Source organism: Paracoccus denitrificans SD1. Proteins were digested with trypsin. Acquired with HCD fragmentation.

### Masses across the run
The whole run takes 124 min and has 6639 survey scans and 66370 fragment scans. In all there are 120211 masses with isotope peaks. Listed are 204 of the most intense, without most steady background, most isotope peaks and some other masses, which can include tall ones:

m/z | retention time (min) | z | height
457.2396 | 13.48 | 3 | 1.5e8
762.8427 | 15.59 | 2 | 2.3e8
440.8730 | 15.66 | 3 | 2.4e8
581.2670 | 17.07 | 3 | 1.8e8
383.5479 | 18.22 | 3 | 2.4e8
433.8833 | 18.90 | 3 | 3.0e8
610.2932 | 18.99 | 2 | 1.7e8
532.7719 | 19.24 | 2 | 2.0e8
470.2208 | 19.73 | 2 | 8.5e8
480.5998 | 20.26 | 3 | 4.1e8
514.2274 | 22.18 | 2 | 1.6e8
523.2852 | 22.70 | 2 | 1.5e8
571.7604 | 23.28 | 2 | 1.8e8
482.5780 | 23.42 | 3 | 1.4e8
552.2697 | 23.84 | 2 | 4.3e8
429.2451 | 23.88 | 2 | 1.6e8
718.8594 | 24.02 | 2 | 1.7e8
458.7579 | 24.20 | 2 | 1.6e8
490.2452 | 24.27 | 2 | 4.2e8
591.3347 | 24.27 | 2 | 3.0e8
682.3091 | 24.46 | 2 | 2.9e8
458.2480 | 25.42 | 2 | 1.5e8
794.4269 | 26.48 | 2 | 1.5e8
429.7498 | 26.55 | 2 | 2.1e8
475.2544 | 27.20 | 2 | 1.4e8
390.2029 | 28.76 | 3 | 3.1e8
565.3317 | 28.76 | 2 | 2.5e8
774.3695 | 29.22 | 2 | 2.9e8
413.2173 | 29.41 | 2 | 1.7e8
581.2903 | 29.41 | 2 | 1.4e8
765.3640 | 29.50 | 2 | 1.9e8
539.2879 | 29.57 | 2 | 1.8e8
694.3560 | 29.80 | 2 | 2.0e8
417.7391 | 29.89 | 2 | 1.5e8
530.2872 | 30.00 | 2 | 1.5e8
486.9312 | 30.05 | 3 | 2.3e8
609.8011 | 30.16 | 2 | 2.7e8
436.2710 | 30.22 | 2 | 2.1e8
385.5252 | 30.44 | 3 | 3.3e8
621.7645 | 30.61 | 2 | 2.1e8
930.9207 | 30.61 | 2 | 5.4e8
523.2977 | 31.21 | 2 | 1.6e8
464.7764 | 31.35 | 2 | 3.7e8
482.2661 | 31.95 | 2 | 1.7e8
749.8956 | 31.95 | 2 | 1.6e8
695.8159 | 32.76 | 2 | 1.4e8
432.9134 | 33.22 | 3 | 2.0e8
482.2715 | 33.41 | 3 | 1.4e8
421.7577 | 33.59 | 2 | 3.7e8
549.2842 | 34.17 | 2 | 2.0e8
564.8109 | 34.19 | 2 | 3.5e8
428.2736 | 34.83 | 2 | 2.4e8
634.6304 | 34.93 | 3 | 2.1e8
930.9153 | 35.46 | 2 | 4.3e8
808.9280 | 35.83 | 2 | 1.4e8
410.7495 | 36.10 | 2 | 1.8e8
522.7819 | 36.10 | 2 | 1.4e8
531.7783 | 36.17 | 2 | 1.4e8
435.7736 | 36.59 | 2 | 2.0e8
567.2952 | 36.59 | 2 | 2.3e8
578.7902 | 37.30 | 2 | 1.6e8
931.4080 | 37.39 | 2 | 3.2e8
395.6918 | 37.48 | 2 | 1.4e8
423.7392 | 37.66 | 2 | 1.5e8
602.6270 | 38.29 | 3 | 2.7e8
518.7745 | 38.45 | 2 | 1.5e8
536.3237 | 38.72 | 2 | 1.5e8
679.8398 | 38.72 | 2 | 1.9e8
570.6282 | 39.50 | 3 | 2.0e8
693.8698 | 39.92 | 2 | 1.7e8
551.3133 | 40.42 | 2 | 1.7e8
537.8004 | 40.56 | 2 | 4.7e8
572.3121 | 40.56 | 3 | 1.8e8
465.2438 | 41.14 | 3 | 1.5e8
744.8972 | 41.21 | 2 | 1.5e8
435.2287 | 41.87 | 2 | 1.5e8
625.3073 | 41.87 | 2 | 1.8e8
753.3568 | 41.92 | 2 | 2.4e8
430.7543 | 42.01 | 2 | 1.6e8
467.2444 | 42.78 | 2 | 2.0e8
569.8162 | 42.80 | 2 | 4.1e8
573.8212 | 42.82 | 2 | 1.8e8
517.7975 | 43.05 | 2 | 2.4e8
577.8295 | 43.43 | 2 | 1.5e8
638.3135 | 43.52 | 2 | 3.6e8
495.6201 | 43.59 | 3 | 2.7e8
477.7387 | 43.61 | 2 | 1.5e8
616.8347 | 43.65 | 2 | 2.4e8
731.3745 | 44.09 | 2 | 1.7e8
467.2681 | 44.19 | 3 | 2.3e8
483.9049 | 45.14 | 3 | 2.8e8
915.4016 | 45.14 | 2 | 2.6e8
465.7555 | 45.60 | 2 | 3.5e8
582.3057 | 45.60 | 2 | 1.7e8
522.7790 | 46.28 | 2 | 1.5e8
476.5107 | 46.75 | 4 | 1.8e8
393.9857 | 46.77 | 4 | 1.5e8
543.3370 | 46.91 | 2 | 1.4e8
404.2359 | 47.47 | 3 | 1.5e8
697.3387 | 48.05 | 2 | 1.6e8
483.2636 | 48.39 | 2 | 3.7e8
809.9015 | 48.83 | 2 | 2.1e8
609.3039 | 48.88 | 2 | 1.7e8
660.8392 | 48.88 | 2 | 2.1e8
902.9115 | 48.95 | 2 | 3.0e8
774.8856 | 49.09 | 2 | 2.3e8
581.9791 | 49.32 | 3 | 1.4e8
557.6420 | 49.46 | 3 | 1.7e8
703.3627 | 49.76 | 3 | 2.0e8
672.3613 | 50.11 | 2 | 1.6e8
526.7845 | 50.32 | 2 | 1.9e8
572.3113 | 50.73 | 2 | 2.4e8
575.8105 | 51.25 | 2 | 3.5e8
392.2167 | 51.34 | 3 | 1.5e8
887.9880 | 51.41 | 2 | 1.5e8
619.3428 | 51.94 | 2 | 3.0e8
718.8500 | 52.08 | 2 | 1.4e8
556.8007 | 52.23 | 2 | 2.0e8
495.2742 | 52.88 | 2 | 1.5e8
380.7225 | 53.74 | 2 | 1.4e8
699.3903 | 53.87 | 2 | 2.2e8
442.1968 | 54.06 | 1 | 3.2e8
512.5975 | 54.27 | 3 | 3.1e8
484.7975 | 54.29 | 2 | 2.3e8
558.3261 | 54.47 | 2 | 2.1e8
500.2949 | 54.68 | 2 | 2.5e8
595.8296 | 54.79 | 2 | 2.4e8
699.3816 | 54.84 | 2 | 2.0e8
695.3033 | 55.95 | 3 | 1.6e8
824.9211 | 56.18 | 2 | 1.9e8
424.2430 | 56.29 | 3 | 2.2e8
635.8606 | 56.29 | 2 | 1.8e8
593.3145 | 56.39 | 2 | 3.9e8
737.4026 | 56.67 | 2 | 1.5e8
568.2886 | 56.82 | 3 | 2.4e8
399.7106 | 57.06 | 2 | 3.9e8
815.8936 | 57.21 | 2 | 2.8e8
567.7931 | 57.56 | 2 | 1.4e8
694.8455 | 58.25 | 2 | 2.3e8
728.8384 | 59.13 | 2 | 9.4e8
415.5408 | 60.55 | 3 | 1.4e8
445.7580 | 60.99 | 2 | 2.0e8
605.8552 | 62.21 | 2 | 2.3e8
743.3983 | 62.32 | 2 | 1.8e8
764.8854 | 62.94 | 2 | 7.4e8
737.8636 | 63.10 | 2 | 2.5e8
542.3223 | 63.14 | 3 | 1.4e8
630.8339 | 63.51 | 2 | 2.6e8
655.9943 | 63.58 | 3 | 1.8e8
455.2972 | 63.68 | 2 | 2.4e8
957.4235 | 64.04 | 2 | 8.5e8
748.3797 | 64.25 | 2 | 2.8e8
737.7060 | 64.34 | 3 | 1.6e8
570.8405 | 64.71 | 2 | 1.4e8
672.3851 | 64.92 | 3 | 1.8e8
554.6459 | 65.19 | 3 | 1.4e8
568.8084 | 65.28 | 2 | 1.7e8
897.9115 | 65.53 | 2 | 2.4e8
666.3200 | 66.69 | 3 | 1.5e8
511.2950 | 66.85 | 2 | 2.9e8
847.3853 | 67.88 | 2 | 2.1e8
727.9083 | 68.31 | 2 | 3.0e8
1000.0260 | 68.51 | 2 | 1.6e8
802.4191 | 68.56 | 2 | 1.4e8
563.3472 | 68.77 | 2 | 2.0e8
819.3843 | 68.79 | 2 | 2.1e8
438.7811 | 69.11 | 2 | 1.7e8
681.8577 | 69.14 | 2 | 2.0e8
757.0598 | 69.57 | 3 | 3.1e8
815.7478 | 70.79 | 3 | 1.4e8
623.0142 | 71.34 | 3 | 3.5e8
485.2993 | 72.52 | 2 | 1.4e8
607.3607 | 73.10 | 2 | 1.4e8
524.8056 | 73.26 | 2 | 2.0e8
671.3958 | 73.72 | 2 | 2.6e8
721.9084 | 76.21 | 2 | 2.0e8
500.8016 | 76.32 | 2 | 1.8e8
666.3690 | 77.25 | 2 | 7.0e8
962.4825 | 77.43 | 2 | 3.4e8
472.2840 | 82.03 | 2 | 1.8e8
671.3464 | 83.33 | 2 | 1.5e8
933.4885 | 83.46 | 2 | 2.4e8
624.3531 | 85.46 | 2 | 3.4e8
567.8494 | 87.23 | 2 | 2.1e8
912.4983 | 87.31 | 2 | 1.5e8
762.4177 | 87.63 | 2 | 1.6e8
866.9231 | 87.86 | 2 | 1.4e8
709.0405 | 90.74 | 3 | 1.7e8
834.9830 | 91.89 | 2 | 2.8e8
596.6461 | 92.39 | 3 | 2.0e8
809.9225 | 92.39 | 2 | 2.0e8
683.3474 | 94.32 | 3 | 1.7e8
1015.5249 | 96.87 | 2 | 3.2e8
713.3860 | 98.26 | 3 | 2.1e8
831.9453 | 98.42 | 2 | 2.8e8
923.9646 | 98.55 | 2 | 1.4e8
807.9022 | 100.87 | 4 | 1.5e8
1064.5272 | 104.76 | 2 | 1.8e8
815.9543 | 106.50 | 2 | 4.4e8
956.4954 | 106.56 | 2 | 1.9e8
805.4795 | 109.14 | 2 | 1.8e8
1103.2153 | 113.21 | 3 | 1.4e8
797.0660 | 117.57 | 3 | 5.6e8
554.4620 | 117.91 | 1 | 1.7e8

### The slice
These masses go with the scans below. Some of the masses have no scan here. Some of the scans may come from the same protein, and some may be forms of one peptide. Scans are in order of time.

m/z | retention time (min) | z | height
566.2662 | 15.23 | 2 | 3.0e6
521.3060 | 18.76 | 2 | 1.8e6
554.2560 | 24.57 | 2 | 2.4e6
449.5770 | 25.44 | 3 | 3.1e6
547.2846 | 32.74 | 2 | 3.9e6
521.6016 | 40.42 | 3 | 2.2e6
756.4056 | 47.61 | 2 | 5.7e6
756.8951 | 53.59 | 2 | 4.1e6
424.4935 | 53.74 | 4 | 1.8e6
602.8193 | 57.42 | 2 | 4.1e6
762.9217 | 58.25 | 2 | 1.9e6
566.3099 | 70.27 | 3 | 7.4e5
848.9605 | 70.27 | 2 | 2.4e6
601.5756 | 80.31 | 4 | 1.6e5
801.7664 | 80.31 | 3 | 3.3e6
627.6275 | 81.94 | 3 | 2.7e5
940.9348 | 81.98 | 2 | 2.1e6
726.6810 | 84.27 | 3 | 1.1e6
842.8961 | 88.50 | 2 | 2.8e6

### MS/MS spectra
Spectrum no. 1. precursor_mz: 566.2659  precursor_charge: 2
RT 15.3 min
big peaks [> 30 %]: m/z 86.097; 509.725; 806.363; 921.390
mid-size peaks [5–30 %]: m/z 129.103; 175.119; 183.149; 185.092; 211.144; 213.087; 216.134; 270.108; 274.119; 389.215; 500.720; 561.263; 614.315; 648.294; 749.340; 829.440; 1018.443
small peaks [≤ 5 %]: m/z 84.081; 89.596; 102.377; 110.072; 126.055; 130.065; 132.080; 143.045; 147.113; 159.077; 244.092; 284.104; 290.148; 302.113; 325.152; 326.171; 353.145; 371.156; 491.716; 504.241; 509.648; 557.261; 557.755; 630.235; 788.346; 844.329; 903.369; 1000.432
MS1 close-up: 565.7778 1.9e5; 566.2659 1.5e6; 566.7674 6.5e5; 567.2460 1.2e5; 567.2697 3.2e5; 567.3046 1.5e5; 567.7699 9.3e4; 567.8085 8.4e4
Labelled peaks: {"y1 +R": 175.119, "y2 +D": 290.148, "y3 +V": 389.215, "y4 +D": 504.241, "y5 +G": 561.263, "y6 +S": 648.294, "y7 +T": 749.340, "y8 +G": 806.363, "y9 +D": 921.390, "y10 +P": 1018.443, "y10^2": 509.725, "b2 +IP": 211.144, "b3 +D": 326.171, "y8-H2O": 788.346, "y10-H2O": 1000.432, "y10-H2O^2": 500.720, "a2": 183.149, "parent-H2O^2": 557.261, "parent-NH3^2": 557.755, "internal GT": 159.077, "internal PD-CO": 185.092, "internal PD": 213.087, "internal PDG": 270.108, "internal PDGT": 371.156, "imm L/I": 86.097}
Proposed peptide: IPDGTSGDVDR
How sure: 0.99
Source protein: aldehyde dehydrogenase (NAD(+)) (Pden_3260, A1B745)

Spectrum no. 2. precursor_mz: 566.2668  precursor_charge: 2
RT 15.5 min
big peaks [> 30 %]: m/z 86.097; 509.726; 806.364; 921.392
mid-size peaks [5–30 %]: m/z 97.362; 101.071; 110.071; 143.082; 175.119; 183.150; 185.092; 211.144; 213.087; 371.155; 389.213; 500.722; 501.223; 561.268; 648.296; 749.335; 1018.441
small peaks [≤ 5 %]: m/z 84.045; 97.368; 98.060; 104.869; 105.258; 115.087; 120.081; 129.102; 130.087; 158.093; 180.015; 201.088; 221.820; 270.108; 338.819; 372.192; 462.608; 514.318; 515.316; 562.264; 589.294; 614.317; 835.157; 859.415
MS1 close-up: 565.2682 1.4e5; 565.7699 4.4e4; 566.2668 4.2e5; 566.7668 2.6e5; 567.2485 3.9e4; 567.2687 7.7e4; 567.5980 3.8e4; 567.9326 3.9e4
Same precursor as scan 1 and at about the same time. Shared peaks include scan 1's y3, y5, y6, y7, y8, y9, y10 and y10^2.
Labelled peaks: {"y1 +R": 175.119, "y3 +VD": 389.213, "y5 +GD": 561.268, "y6 +S": 648.296, "y7 +T": 749.335, "y8 +G": 806.364, "y9 +D": 921.392, "y10 +P": 1018.441, "y10^2": 509.726, "b2 +IP": 211.144, "y1-NH3": 158.093, "y3-NH3": 372.192, "y10-H2O^2": 500.722, "a2": 183.150, "internal PD-CO": 185.092, "internal PD": 213.087, "internal PDG": 270.108, "internal PDGT": 371.155, "imm L/I": 86.097}
Proposed peptide: IPDGTSGDVDR
How sure: 0.99
Source protein: aldehyde dehydrogenase (NAD(+)) (Pden_3260, A1B745)

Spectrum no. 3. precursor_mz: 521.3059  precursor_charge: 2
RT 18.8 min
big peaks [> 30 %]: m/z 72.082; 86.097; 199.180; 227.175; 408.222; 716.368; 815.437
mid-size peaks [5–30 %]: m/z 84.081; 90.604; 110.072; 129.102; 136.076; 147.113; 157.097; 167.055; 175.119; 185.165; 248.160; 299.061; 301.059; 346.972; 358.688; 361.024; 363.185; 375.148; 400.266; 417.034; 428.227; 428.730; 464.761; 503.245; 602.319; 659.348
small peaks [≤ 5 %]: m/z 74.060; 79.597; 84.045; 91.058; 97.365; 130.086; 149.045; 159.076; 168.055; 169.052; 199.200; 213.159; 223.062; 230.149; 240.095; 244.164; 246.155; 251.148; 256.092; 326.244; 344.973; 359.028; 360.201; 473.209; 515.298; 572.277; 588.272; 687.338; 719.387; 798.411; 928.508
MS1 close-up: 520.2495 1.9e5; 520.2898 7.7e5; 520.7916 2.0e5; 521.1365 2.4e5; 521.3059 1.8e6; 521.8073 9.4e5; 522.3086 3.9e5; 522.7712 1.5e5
Labelled peaks: {"y1 +K": 147.113, "y2 +P": 244.164, "y3 +R": 400.266, "y4 +D": 515.298, "y5 +S": 602.319, "y6 +G": 659.348, "y7 +G": 716.368, "y7^2": 358.688, "y8 +V": 815.437, "y8^2": 408.222, "y9^2 +L": 464.761, "b2 +LL": 227.175, "b3 +V": 326.244, "y1-H2O": 129.102, "y1-NH3": 130.086, "y8-NH3": 798.411, "a2": 199.180, "internal VG": 157.097, "internal LV-CO": 185.165, "internal LV": 213.159, "imm V": 72.082, "imm K-NH3": 84.081, "imm L/I": 86.097}
Proposed peptide: LLVGGSDRPK
How sure: 0.99
Source protein: aldehyde dehydrogenase (NAD(+)) (Pden_3260, A1B745)

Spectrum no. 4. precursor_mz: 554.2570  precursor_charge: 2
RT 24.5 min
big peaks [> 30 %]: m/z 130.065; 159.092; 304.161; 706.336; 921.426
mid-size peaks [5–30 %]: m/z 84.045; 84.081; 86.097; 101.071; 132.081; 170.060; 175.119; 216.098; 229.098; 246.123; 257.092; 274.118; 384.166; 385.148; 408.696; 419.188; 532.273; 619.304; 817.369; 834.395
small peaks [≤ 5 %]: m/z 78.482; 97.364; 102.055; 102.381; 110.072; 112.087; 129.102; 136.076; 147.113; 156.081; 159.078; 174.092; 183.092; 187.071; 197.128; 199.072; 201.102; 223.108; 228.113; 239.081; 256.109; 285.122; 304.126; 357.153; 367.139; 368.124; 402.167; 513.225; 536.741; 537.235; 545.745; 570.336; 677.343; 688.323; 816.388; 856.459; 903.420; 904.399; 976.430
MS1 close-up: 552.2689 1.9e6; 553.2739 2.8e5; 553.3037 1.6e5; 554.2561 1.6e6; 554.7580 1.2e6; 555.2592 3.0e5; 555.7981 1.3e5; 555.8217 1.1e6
Labelled peaks: {"y1 +R": 175.119, "y2 +E": 304.161, "y3 +D": 419.188, "y4 +L": 532.273, "y5 +S": 619.304, "y6 +S": 706.336, "y7 +Q": 834.395, "y8 +S": 921.426, "b2 +WS": 274.118, "y6-H2O": 688.323, "y7-H2O": 816.388, "y7-NH3": 817.369, "y7-H2O^2": 408.696, "y8-H2O": 903.420, "y8-NH3": 904.399, "b2-H2O": 256.109, "b3-H2O": 384.166, "b3-NH3": 385.148, "a2": 246.123, "parent-NH3^2": 545.745, "internal SQ": 216.098, "imm E-H2O": 84.045, "imm L/I": 86.097, "imm Q": 101.071, "imm E": 102.055, "imm R-NH3": 112.087, "imm W": 159.092}
Proposed peptide: WSQSSLDER
How sure: 0.99
Source protein: aldehyde dehydrogenase (NAD(+)) (Pden_3260, A1B745)

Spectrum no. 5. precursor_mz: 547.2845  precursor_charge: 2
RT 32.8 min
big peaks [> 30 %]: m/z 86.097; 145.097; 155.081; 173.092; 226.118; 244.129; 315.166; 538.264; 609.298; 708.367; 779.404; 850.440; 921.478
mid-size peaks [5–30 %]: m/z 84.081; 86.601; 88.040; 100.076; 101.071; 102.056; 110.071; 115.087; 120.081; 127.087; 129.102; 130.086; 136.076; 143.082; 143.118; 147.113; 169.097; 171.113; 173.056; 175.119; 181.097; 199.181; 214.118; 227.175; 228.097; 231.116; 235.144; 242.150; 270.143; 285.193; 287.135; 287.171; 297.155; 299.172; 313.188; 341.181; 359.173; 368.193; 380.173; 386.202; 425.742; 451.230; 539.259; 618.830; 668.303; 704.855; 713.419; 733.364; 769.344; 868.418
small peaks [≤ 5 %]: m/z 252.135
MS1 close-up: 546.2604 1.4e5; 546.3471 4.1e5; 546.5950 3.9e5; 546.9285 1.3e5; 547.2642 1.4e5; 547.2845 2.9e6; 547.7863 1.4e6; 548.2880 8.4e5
Labelled peaks: {"y1 +R": 175.119, "y3 +FE": 451.230, "y4 +S": 538.264, "y5 +A": 609.298, "y6 +V": 708.367, "y7 +A": 779.404, "y8 +A": 850.440, "y9 +A": 921.478, "b2 +AT": 173.092, "b3 +A": 244.129, "b4 +A": 315.166, "b5 +A": 386.202, "y2-NH3": 287.135, "b2-H2O": 155.081, "b3-H2O": 226.118, "b4-H2O": 297.155, "b5-H2O": 368.193, "a2": 145.097, "a4": 287.171, "internal AA-CO": 115.087, "internal AA": 143.082, "internal AV-CO": 143.118, "internal AV": 171.113, "internal AAA": 214.118, "internal AAV": 242.150, "internal AAAV": 313.188, "imm E": 102.056, "imm F": 120.081}
Proposed peptide: ATAAAVASFER
How sure: 0.99
Source protein: aldehyde dehydrogenase (NAD(+)) (Pden_3260, A1B745)
Probable co-eluting peptide: LLVTESGGYR (2+), giving b2 227.175, y5 539.259, y6 668.303, y7 769.344, y8 868.418

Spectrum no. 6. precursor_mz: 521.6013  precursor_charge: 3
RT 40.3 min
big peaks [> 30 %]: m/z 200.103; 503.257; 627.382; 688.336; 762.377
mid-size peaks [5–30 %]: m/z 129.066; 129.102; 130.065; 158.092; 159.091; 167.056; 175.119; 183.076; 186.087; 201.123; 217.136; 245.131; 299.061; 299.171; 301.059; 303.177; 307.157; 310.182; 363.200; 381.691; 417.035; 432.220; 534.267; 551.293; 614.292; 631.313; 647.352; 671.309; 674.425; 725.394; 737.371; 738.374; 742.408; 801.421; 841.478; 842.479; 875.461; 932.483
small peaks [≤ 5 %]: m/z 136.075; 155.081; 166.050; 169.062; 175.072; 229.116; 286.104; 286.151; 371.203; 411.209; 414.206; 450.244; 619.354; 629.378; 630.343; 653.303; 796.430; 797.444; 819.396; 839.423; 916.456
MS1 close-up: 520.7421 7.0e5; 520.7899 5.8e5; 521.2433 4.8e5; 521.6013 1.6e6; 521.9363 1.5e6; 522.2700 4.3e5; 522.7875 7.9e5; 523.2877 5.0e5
Labelled peaks: {"y1 +R": 175.119, "y3 +GA": 303.177, "y4 +E": 432.220, "y5 +A": 503.257, "y6 +Q": 631.313, "y7 +G": 688.336, "y8 +I": 801.421, "y9 +D": 916.456, "b3 +VRD": 371.203, "b4 +Y": 534.267, "b5 +I": 647.352, "b6 +D": 762.377, "b6^2": 381.691, "b7 +I": 875.461, "b8 +G": 932.483, "y1-NH3": 158.092, "y3-NH3": 286.151, "y4-H2O": 414.206, "y6-NH3": 614.292, "y6-H2O^2": 307.157, "y7-NH3": 671.309, "a5": 619.354, "internal GA": 129.066, "internal GQ": 186.087, "internal QA": 200.103, "internal ID-CO": 201.123, "internal ID": 229.116, "internal IGQ": 299.171, "imm Y": 136.075}
Proposed peptide: VRDYIDIGQAEGAR
How sure: 0.99
Source protein: aldehyde dehydrogenase (NAD(+)) (Pden_3260, A1B745)

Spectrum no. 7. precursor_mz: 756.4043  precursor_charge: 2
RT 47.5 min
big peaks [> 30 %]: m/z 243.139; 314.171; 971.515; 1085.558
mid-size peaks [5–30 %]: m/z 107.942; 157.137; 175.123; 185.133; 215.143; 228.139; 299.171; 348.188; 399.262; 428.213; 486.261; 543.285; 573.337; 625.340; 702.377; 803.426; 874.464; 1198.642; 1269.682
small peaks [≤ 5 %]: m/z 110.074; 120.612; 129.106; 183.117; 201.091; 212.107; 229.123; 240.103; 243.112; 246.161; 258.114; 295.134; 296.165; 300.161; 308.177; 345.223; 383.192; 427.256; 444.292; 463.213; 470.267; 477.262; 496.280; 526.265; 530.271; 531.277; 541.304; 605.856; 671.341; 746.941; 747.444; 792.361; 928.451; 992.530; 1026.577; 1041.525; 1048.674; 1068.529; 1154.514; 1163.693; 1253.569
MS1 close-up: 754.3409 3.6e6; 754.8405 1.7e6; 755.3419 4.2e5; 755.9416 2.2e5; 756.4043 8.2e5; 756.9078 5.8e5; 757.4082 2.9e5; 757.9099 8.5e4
Labelled peaks: {"y3 +VAR": 345.223, "y4 +V": 444.292, "y5 +E": 573.337, "y6 +E": 702.377, "y7 +T": 803.426, "y8 +A": 874.464, "y9 +P": 971.515, "y9^2": 486.261, "y10 +N": 1085.558, "y10^2": 543.285, "y11 +I": 1198.642, "y12 +A": 1269.682, "b3 +IEA": 314.171, "b4 +I": 427.256, "b5 +N": 541.304, "b10": 1068.529, "y9-H2O^2": 477.262, "b3-H2O": 296.165, "a4": 399.262, "internal AIN": 299.171, "internal EAIN": 428.213}
Proposed peptide: IEAINPATEEVVAR
How sure: 0.99
Source protein: aldehyde dehydrogenase (NAD(+)) (Pden_3260, A1B745)

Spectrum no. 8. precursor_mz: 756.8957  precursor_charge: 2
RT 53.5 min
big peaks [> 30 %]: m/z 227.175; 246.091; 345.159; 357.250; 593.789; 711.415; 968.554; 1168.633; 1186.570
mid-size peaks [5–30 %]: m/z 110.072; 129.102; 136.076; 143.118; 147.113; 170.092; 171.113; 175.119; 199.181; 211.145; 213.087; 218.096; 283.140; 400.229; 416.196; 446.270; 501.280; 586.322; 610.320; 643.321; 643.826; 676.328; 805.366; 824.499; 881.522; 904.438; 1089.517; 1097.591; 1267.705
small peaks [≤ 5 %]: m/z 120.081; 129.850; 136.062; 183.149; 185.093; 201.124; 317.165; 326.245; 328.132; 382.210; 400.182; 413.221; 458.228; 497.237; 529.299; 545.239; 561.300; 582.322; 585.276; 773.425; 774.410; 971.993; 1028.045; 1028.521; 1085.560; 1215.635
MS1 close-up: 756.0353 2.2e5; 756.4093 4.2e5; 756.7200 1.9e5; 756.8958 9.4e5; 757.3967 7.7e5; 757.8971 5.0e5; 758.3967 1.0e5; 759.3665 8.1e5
Labelled peaks: {"y1 +R": 175.119, "y4 +PAG": 400.229, "y5 +T": 501.280, "y7 +PI": 711.415, "y8 +L": 824.499, "y9 +G": 881.522, "y10 +S": 968.554, "y11 +E": 1097.591, "y12 +A": 1168.633, "y13 +V": 1267.705, "b2 +NM": 246.091, "b3 +V": 345.159, "b4 +A": 416.196, "b5 +E": 545.239, "b3-NH3": 328.132, "a2": 218.096, "a3": 317.165, "internal VA-CO": 143.118, "internal VA": 171.113, "internal LP-CO": 183.149, "internal LP": 211.145}
Proposed peptide: NMVAESGLPITPAGR
How sure: 0.99
Source protein: aldehyde dehydrogenase (NAD(+)) (Pden_3260, A1B745)

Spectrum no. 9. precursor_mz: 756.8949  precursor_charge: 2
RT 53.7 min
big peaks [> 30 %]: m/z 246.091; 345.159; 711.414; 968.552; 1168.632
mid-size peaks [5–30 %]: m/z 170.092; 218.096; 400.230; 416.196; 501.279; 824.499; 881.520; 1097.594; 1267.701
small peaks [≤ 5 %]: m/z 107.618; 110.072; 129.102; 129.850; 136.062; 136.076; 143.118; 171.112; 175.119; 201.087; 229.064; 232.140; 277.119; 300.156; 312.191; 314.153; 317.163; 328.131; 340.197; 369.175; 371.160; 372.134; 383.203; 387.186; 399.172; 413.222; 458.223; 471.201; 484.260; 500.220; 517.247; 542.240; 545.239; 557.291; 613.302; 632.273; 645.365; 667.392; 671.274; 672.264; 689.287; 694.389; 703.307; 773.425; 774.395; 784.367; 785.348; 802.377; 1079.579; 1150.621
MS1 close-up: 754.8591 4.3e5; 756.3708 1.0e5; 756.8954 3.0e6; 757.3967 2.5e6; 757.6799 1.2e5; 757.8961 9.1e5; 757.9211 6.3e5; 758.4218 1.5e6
The same precursor as scan 8 and at about the same time. The peaks in common include that scan's y5, y7, y8, y9, y10, y11, y12 and y13.
Labelled peaks: {"y1 +R": 175.119, "y2 +G": 232.140, "y4 +PA": 400.230, "y5 +T": 501.279, "y7 +PI": 711.414, "y8 +L": 824.499, "y9 +G": 881.520, "y10 +S": 968.552, "y11 +E": 1097.594, "y12 +A": 1168.632, "y13 +V": 1267.701, "b2 +NM": 246.091, "b3 +V": 345.159, "b4 +A": 416.196, "b5 +E": 545.239, "b6 +S": 632.273, "b7 +G": 689.287, "b8 +L": 802.377, "y4-NH3": 383.203, "y7-NH3": 694.389, "y11-H2O": 1079.579, "y12-H2O": 1150.621, "b2-NH3": 229.064, "b3-NH3": 328.131, "b4-NH3": 399.172, "b7-NH3": 672.264, "b8-H2O": 784.367, "b8-NH3": 785.348, "a2": 218.096, "a3": 317.163, "a5": 517.247, "internal VA-CO": 143.118, "internal VA": 171.112, "internal AE": 201.087, "internal VAE": 300.156, "internal PIT": 312.191, "internal VAES": 387.186}
Proposed peptide: NMVAESGLPITPAGR
How sure: 0.99
Source protein: aldehyde dehydrogenase (NAD(+)) (Pden_3260, A1B745)

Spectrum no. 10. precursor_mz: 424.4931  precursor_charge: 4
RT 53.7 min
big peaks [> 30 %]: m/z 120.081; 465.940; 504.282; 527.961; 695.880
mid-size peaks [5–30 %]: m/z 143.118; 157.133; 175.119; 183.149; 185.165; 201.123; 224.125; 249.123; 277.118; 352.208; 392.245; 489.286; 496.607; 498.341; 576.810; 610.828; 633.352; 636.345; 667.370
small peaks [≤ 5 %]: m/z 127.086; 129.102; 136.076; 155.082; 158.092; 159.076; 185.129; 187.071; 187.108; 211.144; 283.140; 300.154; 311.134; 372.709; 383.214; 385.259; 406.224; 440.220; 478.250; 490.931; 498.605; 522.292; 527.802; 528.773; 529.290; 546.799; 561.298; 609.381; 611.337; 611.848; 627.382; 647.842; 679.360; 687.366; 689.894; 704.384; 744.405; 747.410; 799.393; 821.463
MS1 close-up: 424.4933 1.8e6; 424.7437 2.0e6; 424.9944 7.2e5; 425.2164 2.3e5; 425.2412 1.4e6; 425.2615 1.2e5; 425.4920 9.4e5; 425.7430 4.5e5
Labelled peaks: {"y1 +R": 175.119, "y4 +PLL": 498.341, "y5 +E": 627.382, "y6^2 +R": 392.245, "y8^3 +RD": 352.208, "y11^3 +LID": 465.940, "y12^3 +D": 504.282, "y13^3 +A": 527.961, "b2 +LA": 185.129, "b3 +D": 300.154, "b11^2": 647.842, "b12^2 +L": 704.384, "y1-NH3": 158.092, "y9-NH3^2": 576.810, "y10-NH3^2": 633.352, "y11-NH3^2": 689.894, "y12-NH3^2": 747.410, "a2": 157.133, "internal AD-CO": 159.076, "internal PL-CO": 183.149, "internal AD": 187.071, "internal PL": 211.144}
Proposed peptide: LADLIDRDREPLLR
How sure: 0.99
Source protein: aldehyde dehydrogenase (NAD(+)) (Pden_3260, A1B745)

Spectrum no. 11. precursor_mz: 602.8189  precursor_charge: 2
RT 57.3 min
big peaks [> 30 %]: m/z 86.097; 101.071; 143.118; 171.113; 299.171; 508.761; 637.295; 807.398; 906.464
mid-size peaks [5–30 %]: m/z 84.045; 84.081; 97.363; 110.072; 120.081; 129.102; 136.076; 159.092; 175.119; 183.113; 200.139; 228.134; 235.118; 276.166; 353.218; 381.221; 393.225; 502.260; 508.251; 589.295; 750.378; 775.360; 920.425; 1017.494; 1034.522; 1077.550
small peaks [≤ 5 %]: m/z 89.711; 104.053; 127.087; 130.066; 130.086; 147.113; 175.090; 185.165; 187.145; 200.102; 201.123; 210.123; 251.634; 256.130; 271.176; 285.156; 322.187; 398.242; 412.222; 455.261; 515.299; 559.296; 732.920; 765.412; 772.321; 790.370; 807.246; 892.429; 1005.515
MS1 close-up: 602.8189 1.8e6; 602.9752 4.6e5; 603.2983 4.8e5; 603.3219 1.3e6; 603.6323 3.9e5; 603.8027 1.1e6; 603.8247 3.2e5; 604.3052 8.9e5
Labelled peaks: {"y1 +R": 175.119, "y2 +F": 322.187, "y3 +A": 393.225, "y4 +D": 508.251, "y5 +E": 637.295, "y6 +I": 750.378, "y7 +G": 807.398, "y8 +V": 906.464, "y9 +Q": 1034.522, "b2 +AV": 171.113, "b3 +Q": 299.171, "b4 +V": 398.242, "b5 +G": 455.261, "y7-NH3": 790.370, "y9-NH3": 1017.494, "y9-H2O^2": 508.761, "a2": 143.118, "a3": 271.176, "internal VQ-CO": 200.139, "internal VQ": 228.134, "internal QVG": 285.156, "imm E-H2O": 84.045, "imm L/I": 86.097, "imm Q": 101.071, "imm F": 120.081}
Proposed peptide: AVQVGIEDAFR
How sure: 0.99
Source protein: aldehyde dehydrogenase (NAD(+)) (Pden_3260, A1B745)

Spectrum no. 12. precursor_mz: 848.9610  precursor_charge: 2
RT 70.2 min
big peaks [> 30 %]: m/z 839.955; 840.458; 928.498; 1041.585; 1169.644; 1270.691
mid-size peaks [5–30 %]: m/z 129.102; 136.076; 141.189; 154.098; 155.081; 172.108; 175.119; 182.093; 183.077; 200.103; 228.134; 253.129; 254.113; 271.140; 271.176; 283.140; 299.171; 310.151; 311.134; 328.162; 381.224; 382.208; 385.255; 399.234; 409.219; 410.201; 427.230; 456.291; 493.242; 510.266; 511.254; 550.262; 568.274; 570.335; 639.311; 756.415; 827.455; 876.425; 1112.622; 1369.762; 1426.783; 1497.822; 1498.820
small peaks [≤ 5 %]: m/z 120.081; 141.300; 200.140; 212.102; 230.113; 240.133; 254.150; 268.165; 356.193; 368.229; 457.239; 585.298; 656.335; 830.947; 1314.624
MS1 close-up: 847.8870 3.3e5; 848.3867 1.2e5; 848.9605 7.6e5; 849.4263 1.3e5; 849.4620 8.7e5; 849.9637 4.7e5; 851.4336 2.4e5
Labelled peaks: {"y1 +R": 175.119, "y3 +PL": 385.255, "y4 +A": 456.291, "y5 +N": 570.335, "y6 +W": 756.415, "y7 +A": 827.455, "y8 +T": 928.498, "y9 +I": 1041.585, "y10 +A": 1112.622, "y11 +G": 1169.644, "y12 +T": 1270.691, "y13 +V": 1369.762, "y14 +G": 1426.783, "y15 +A": 1497.822, "b2 +QA": 200.103, "b3 +A": 271.140, "b4 +G": 328.162, "b5 +V": 427.230, "b7 +TG": 585.298, "b8 +A": 656.335, "y2-NH3": 271.176, "y3-NH3": 368.229, "b2-H2O": 182.093, "b2-NH3": 183.077, "b3-H2O": 253.129, "b3-NH3": 254.113, "b4-H2O": 310.151, "b4-NH3": 311.134, "b5-H2O": 409.219, "b5-NH3": 410.201, "b6-H2O": 510.266, "b6-NH3": 511.254, "b7-NH3": 568.274, "b8-NH3": 639.311, "a2": 172.108, "a5": 399.234, "parent-H2O^2": 839.955, "internal TGA-H2O": 212.102, "internal AGV": 228.134, "internal TGA": 230.113, "internal NAP": 283.140, "internal AAGV": 299.171, "parent-H2O^2 13C": 840.458, "y15 13C": 1498.820}
Proposed peptide: QAAGVTGAITAWNAPLR
How sure: 0.99
Source protein: aldehyde dehydrogenase (NAD(+)) (Pden_3260, A1B745)

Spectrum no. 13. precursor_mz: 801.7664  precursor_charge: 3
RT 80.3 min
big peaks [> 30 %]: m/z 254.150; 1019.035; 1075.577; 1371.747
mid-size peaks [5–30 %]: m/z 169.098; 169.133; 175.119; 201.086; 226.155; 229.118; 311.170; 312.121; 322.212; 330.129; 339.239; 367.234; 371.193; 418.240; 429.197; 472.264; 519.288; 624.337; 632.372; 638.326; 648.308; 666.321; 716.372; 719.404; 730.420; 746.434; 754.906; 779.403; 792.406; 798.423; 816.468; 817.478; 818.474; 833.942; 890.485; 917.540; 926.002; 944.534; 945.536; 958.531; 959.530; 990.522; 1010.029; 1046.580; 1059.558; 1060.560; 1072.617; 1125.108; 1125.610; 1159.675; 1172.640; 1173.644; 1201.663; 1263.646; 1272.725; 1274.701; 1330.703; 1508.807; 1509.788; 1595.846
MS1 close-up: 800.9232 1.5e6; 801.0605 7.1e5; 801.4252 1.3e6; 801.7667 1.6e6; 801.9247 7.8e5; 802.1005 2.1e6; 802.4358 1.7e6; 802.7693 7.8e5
Labelled peaks: {"y1 +R": 175.119, "y4 +GSV": 418.240, "y5 +T": 519.288, "y6 +L": 632.372, "y7 +S": 719.404, "y8 +V": 818.474, "y9 +V": 917.540, "y10 +E": 1046.580, "y11 +I": 1159.675, "y12 +D": 1274.701, "y13 +P": 1371.747, "y14 +H": 1508.807, "y14^2": 754.906, "y15 +S": 1595.846, "y15^2": 798.423, "y16^2 +A": 833.942, "y17^2 +I": 890.485, "y18^2 +A": 926.002, "y19^2 +E": 990.522, "y20^2 +G": 1019.035, "y21^2 +I": 1075.577, "y22^2 +V": 1125.108, "y23^2 +P": 1173.644, "b3 +GPV": 254.150, "b4 +I": 367.234, "b7 +GEA": 624.337, "y20-H2O^2": 1010.029, "a3": 226.155, "a4": 339.239, "internal EA": 201.086, "internal DI": 229.118, "internal IGEA": 371.193, "y22^2 13C": 1125.610}
Proposed peptide: GPVIGEAIASHPDIEVVSLTGSVR
How sure: 0.99
Source protein: aldehyde dehydrogenase (NAD(+)) (Pden_3260, A1B745)

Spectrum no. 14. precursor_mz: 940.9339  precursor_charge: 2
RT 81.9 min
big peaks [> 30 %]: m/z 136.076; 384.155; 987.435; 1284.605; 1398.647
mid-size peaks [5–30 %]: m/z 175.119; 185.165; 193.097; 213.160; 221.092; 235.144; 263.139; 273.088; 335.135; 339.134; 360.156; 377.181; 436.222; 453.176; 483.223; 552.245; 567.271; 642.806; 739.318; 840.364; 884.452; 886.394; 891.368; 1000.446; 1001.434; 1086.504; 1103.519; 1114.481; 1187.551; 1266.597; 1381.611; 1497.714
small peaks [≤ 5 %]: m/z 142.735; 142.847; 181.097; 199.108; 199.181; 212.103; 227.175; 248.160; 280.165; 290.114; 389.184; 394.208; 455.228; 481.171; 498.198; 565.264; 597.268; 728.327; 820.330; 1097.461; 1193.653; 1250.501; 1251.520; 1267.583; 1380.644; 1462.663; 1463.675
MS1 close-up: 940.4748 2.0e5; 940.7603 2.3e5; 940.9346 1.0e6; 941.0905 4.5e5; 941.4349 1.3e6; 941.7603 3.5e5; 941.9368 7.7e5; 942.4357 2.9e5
Labelled peaks: {"y1 +R": 175.119, "y4 +NFM": 567.271, "y6 +GD": 739.318, "y7 +T": 840.364, "y8 +F": 987.435, "y9 +V": 1086.504, "y10 +T": 1187.551, "y11 +P": 1284.605, "y11^2": 642.806, "y12 +N": 1398.647, "y13 +V": 1497.714, "b2 +GY": 221.092, "b3 +Y": 384.155, "b4 +V": 483.223, "b5 +N": 597.268, "y11-H2O": 1266.597, "y11-NH3": 1267.583, "y12-H2O": 1380.644, "y12-NH3": 1381.611, "a2": 193.097, "a4": 455.228, "internal PT-H2O": 181.097, "internal PT": 199.108, "internal NP": 212.103, "internal YV-CO": 235.144, "internal YV": 263.139, "internal YVN": 377.181, "imm Y": 136.076}
Proposed peptide: GYYVNPTVFTGDNFMR
How sure: 0.99
Source protein: aldehyde dehydrogenase (NAD(+)) (Pden_3260, A1B745)

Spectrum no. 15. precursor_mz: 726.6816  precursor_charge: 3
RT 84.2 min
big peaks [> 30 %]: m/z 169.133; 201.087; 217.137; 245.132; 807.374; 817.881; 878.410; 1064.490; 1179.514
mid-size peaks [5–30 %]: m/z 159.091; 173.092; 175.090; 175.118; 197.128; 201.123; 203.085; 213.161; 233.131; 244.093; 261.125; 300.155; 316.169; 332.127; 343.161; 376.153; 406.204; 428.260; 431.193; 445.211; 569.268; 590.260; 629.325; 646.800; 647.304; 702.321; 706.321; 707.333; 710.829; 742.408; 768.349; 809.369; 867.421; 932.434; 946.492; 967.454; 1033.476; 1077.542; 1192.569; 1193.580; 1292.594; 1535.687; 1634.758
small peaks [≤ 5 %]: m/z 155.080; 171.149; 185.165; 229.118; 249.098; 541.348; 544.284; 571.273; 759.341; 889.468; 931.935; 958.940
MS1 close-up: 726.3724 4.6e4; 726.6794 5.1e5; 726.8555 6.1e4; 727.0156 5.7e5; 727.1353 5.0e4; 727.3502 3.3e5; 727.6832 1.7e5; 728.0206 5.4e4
Labelled peaks: {"y1 +R": 175.118, "y4 +GSS": 406.204, "y5 +Y": 569.268, "y6 +H": 706.321, "y7 +T": 807.374, "y8 +A": 878.410, "y9 +W": 1064.490, "y10 +D": 1179.514, "y10^2": 590.260, "y11 +I": 1292.594, "y11^2": 646.800, "y12^2 +Q": 710.829, "y13 +D": 1535.687, "y13^2": 768.349, "y14 +V": 1634.758, "y14^2": 817.881, "y15^2 +V": 867.421, "y16^2 +E": 931.935, "y17^2 +A": 967.454, "b2 +LM": 245.132, "b3 +A": 316.169, "b4 +E": 445.211, "b5 +V": 544.284, "b17^2": 958.940, "y8-NH3^2": 431.193, "y12-NH3^2": 702.321, "y13-H2O^2": 759.341, "y14-NH3^2": 809.369, "a2": 217.137, "internal AT-H2O": 155.080, "internal AT": 173.092, "internal MA-CO": 175.090, "internal AE": 201.087, "internal EV-CO": 201.123, "internal MA": 203.085, "internal EV": 229.118, "internal DQ": 244.093, "internal AEV": 300.155, "internal MAE": 332.127, "internal VDQ": 343.161, "imm W": 159.091, "y11^2 13C": 647.304, "y16^2 13C": 932.434}
Proposed peptide: LMAEVVDQIDWATHYGSSR
How sure: 0.99
Source protein: aldehyde dehydrogenase (NAD(+)) (Pden_3260, A1B745)

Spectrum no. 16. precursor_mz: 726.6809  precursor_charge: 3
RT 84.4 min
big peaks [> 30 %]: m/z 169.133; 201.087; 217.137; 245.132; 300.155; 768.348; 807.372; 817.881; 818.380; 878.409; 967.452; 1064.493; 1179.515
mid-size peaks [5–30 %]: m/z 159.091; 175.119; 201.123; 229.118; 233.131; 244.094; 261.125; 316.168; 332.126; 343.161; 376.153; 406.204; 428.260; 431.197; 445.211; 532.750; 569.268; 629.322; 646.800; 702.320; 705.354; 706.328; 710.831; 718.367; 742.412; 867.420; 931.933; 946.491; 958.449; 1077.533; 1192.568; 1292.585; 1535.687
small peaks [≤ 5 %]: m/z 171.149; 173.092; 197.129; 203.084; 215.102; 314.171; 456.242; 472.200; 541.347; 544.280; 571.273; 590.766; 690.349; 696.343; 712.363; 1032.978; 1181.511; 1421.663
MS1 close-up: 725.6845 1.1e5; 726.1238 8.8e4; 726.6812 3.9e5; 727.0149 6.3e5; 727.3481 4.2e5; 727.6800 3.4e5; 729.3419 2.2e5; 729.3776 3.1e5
Same precursor as scan 15 and at about the same time. Shared peaks include scan 15's y11^2, y12^2, y13, y13^2, y14^2, y15^2, y16^2 and y17^2.
Labelled peaks: {"y1 +R": 175.119, "y4 +GSS": 406.204, "y5 +Y": 569.268, "y6 +H": 706.328, "y7 +T": 807.372, "y8 +A": 878.409, "y9 +W": 1064.493, "y9^2": 532.750, "y10 +D": 1179.515, "y11 +I": 1292.585, "y11^2": 646.800, "y12^2 +Q": 710.831, "y13 +D": 1535.687, "y13^2": 768.348, "y14^2 +V": 817.881, "y15^2 +V": 867.420, "y16^2 +E": 931.933, "y17^2 +A": 967.452, "y18^2 +M": 1032.978, "b2 +LM": 245.132, "b3 +A": 316.168, "b4 +E": 445.211, "b5 +V": 544.280, "y8-NH3^2": 431.197, "y12-NH3^2": 702.320, "y17-H2O^2": 958.449, "a2": 217.137, "internal AT": 173.092, "internal AE": 201.087, "internal EV-CO": 201.123, "internal MA": 203.084, "internal VD": 215.102, "internal EV": 229.118, "internal DQ": 244.094, "internal AEV": 300.155, "internal VVD": 314.171, "internal MAE": 332.126, "internal VDQ": 343.161, "internal VDQI": 456.242, "internal DQID": 472.200, "imm W": 159.091, "y14^2 13C": 818.380}
Proposed peptide: LMAEVVDQIDWATHYGSSR
How sure: 0.99
Source protein: aldehyde dehydrogenase (NAD(+)) (Pden_3260, A1B745)

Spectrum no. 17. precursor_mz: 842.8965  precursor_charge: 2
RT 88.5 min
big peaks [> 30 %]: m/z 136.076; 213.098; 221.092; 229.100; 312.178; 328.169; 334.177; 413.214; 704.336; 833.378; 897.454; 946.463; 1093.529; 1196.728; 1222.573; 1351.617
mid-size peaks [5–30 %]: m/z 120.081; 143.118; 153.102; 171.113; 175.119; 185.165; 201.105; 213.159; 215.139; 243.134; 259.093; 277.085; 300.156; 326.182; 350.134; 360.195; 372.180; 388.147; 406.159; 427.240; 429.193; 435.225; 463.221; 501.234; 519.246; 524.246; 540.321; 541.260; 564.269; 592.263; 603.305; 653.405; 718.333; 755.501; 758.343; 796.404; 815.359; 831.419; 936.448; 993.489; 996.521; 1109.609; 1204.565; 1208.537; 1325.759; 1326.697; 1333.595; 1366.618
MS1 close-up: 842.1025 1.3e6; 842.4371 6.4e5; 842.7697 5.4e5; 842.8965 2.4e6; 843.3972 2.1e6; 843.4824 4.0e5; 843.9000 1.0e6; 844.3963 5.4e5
Labelled peaks: {"y2 +HG": 213.098, "y3 +I": 326.182, "y4 +S": 413.214, "y6 +YQ": 704.336, "y7 +E": 833.378, "y8 +L": 946.463, "y9 +F": 1093.529, "y10 +E": 1222.573, "y11 +E": 1351.617, "b2 +YG": 221.092, "b3 +I": 334.177, "b4 +E": 463.221, "b5 +E": 592.263, "y5-NH3": 524.246, "y10-H2O": 1204.565, "y11-H2O": 1333.595, "a4": 435.225, "a5": 564.269, "internal GI-CO": 143.118, "internal GI": 171.113, "internal IE-CO": 215.139, "internal IE": 243.134, "internal EE": 259.093, "internal GIE": 300.156, "internal EEF-H2O": 388.147, "internal EEF": 406.159, "internal IEEF": 519.246, "imm F": 120.081, "imm Y": 136.076}
Proposed peptide: YGIEEFLEYQSIHG
How sure: 0.99
Source protein: aldehyde dehydrogenase (NAD(+)) (Pden_3260, A1B745)

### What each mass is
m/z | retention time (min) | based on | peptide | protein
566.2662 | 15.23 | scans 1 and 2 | IPDGTSGDVDR | aldehyde dehydrogenase (NAD(+)) (A1B745)
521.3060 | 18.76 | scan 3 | LLVGGSDRPK | aldehyde dehydrogenase (NAD(+)) (A1B745)
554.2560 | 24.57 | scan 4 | WSQSSLDER | aldehyde dehydrogenase (NAD(+)) (A1B745)
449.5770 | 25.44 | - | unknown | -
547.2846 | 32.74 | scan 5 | ATAAAVASFER | aldehyde dehydrogenase (NAD(+)) (A1B745)
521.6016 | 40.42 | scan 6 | VRDYIDIGQAEGAR | aldehyde dehydrogenase (NAD(+)) (A1B745)
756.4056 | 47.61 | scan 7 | IEAINPATEEVVAR | aldehyde dehydrogenase (NAD(+)) (A1B745)
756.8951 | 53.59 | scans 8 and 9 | NMVAESGLPITPAGR | aldehyde dehydrogenase (NAD(+)) (A1B745)
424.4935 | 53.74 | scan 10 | LADLIDRDREPLLR | aldehyde dehydrogenase (NAD(+)) (A1B745)
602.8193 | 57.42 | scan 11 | AVQVGIEDAFR | aldehyde dehydrogenase (NAD(+)) (A1B745)
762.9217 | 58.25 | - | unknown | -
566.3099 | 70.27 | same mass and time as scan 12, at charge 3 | QAAGVTGAITAWNAPLR | aldehyde dehydrogenase (NAD(+)) (A1B745)
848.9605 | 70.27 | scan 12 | QAAGVTGAITAWNAPLR | aldehyde dehydrogenase (NAD(+)) (A1B745)
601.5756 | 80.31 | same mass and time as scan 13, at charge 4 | GPVIGEAIASHPDIEVVSLTGSVR | aldehyde dehydrogenase (NAD(+)) (A1B745)
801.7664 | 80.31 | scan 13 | GPVIGEAIASHPDIEVVSLTGSVR | aldehyde dehydrogenase (NAD(+)) (A1B745)
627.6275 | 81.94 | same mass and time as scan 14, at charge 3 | GYYVNPTVFTGDNFMR | aldehyde dehydrogenase (NAD(+)) (A1B745)
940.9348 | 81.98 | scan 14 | GYYVNPTVFTGDNFMR | aldehyde dehydrogenase (NAD(+)) (A1B745)
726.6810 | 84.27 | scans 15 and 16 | LMAEVVDQIDWATHYGSSR | aldehyde dehydrogenase (NAD(+)) (A1B745)
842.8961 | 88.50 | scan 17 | YGIEEFLEYQSIHG | aldehyde dehydrogenase (NAD(+)) (A1B745)

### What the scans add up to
- Scans 1, 2, 3, 4, 5, 6, 7, 8, 9, 10, 11, 12, 13, 14, 15, 16 and 17: 14 peptides of aldehyde dehydrogenase (NAD(+)) (Pden_3260, A1B745). These scans cover residues 21-65, 72-100, 112-130, 134-150, 202-225, 262-272, 329-352, 357-372 and 457-470 of its 470 residues.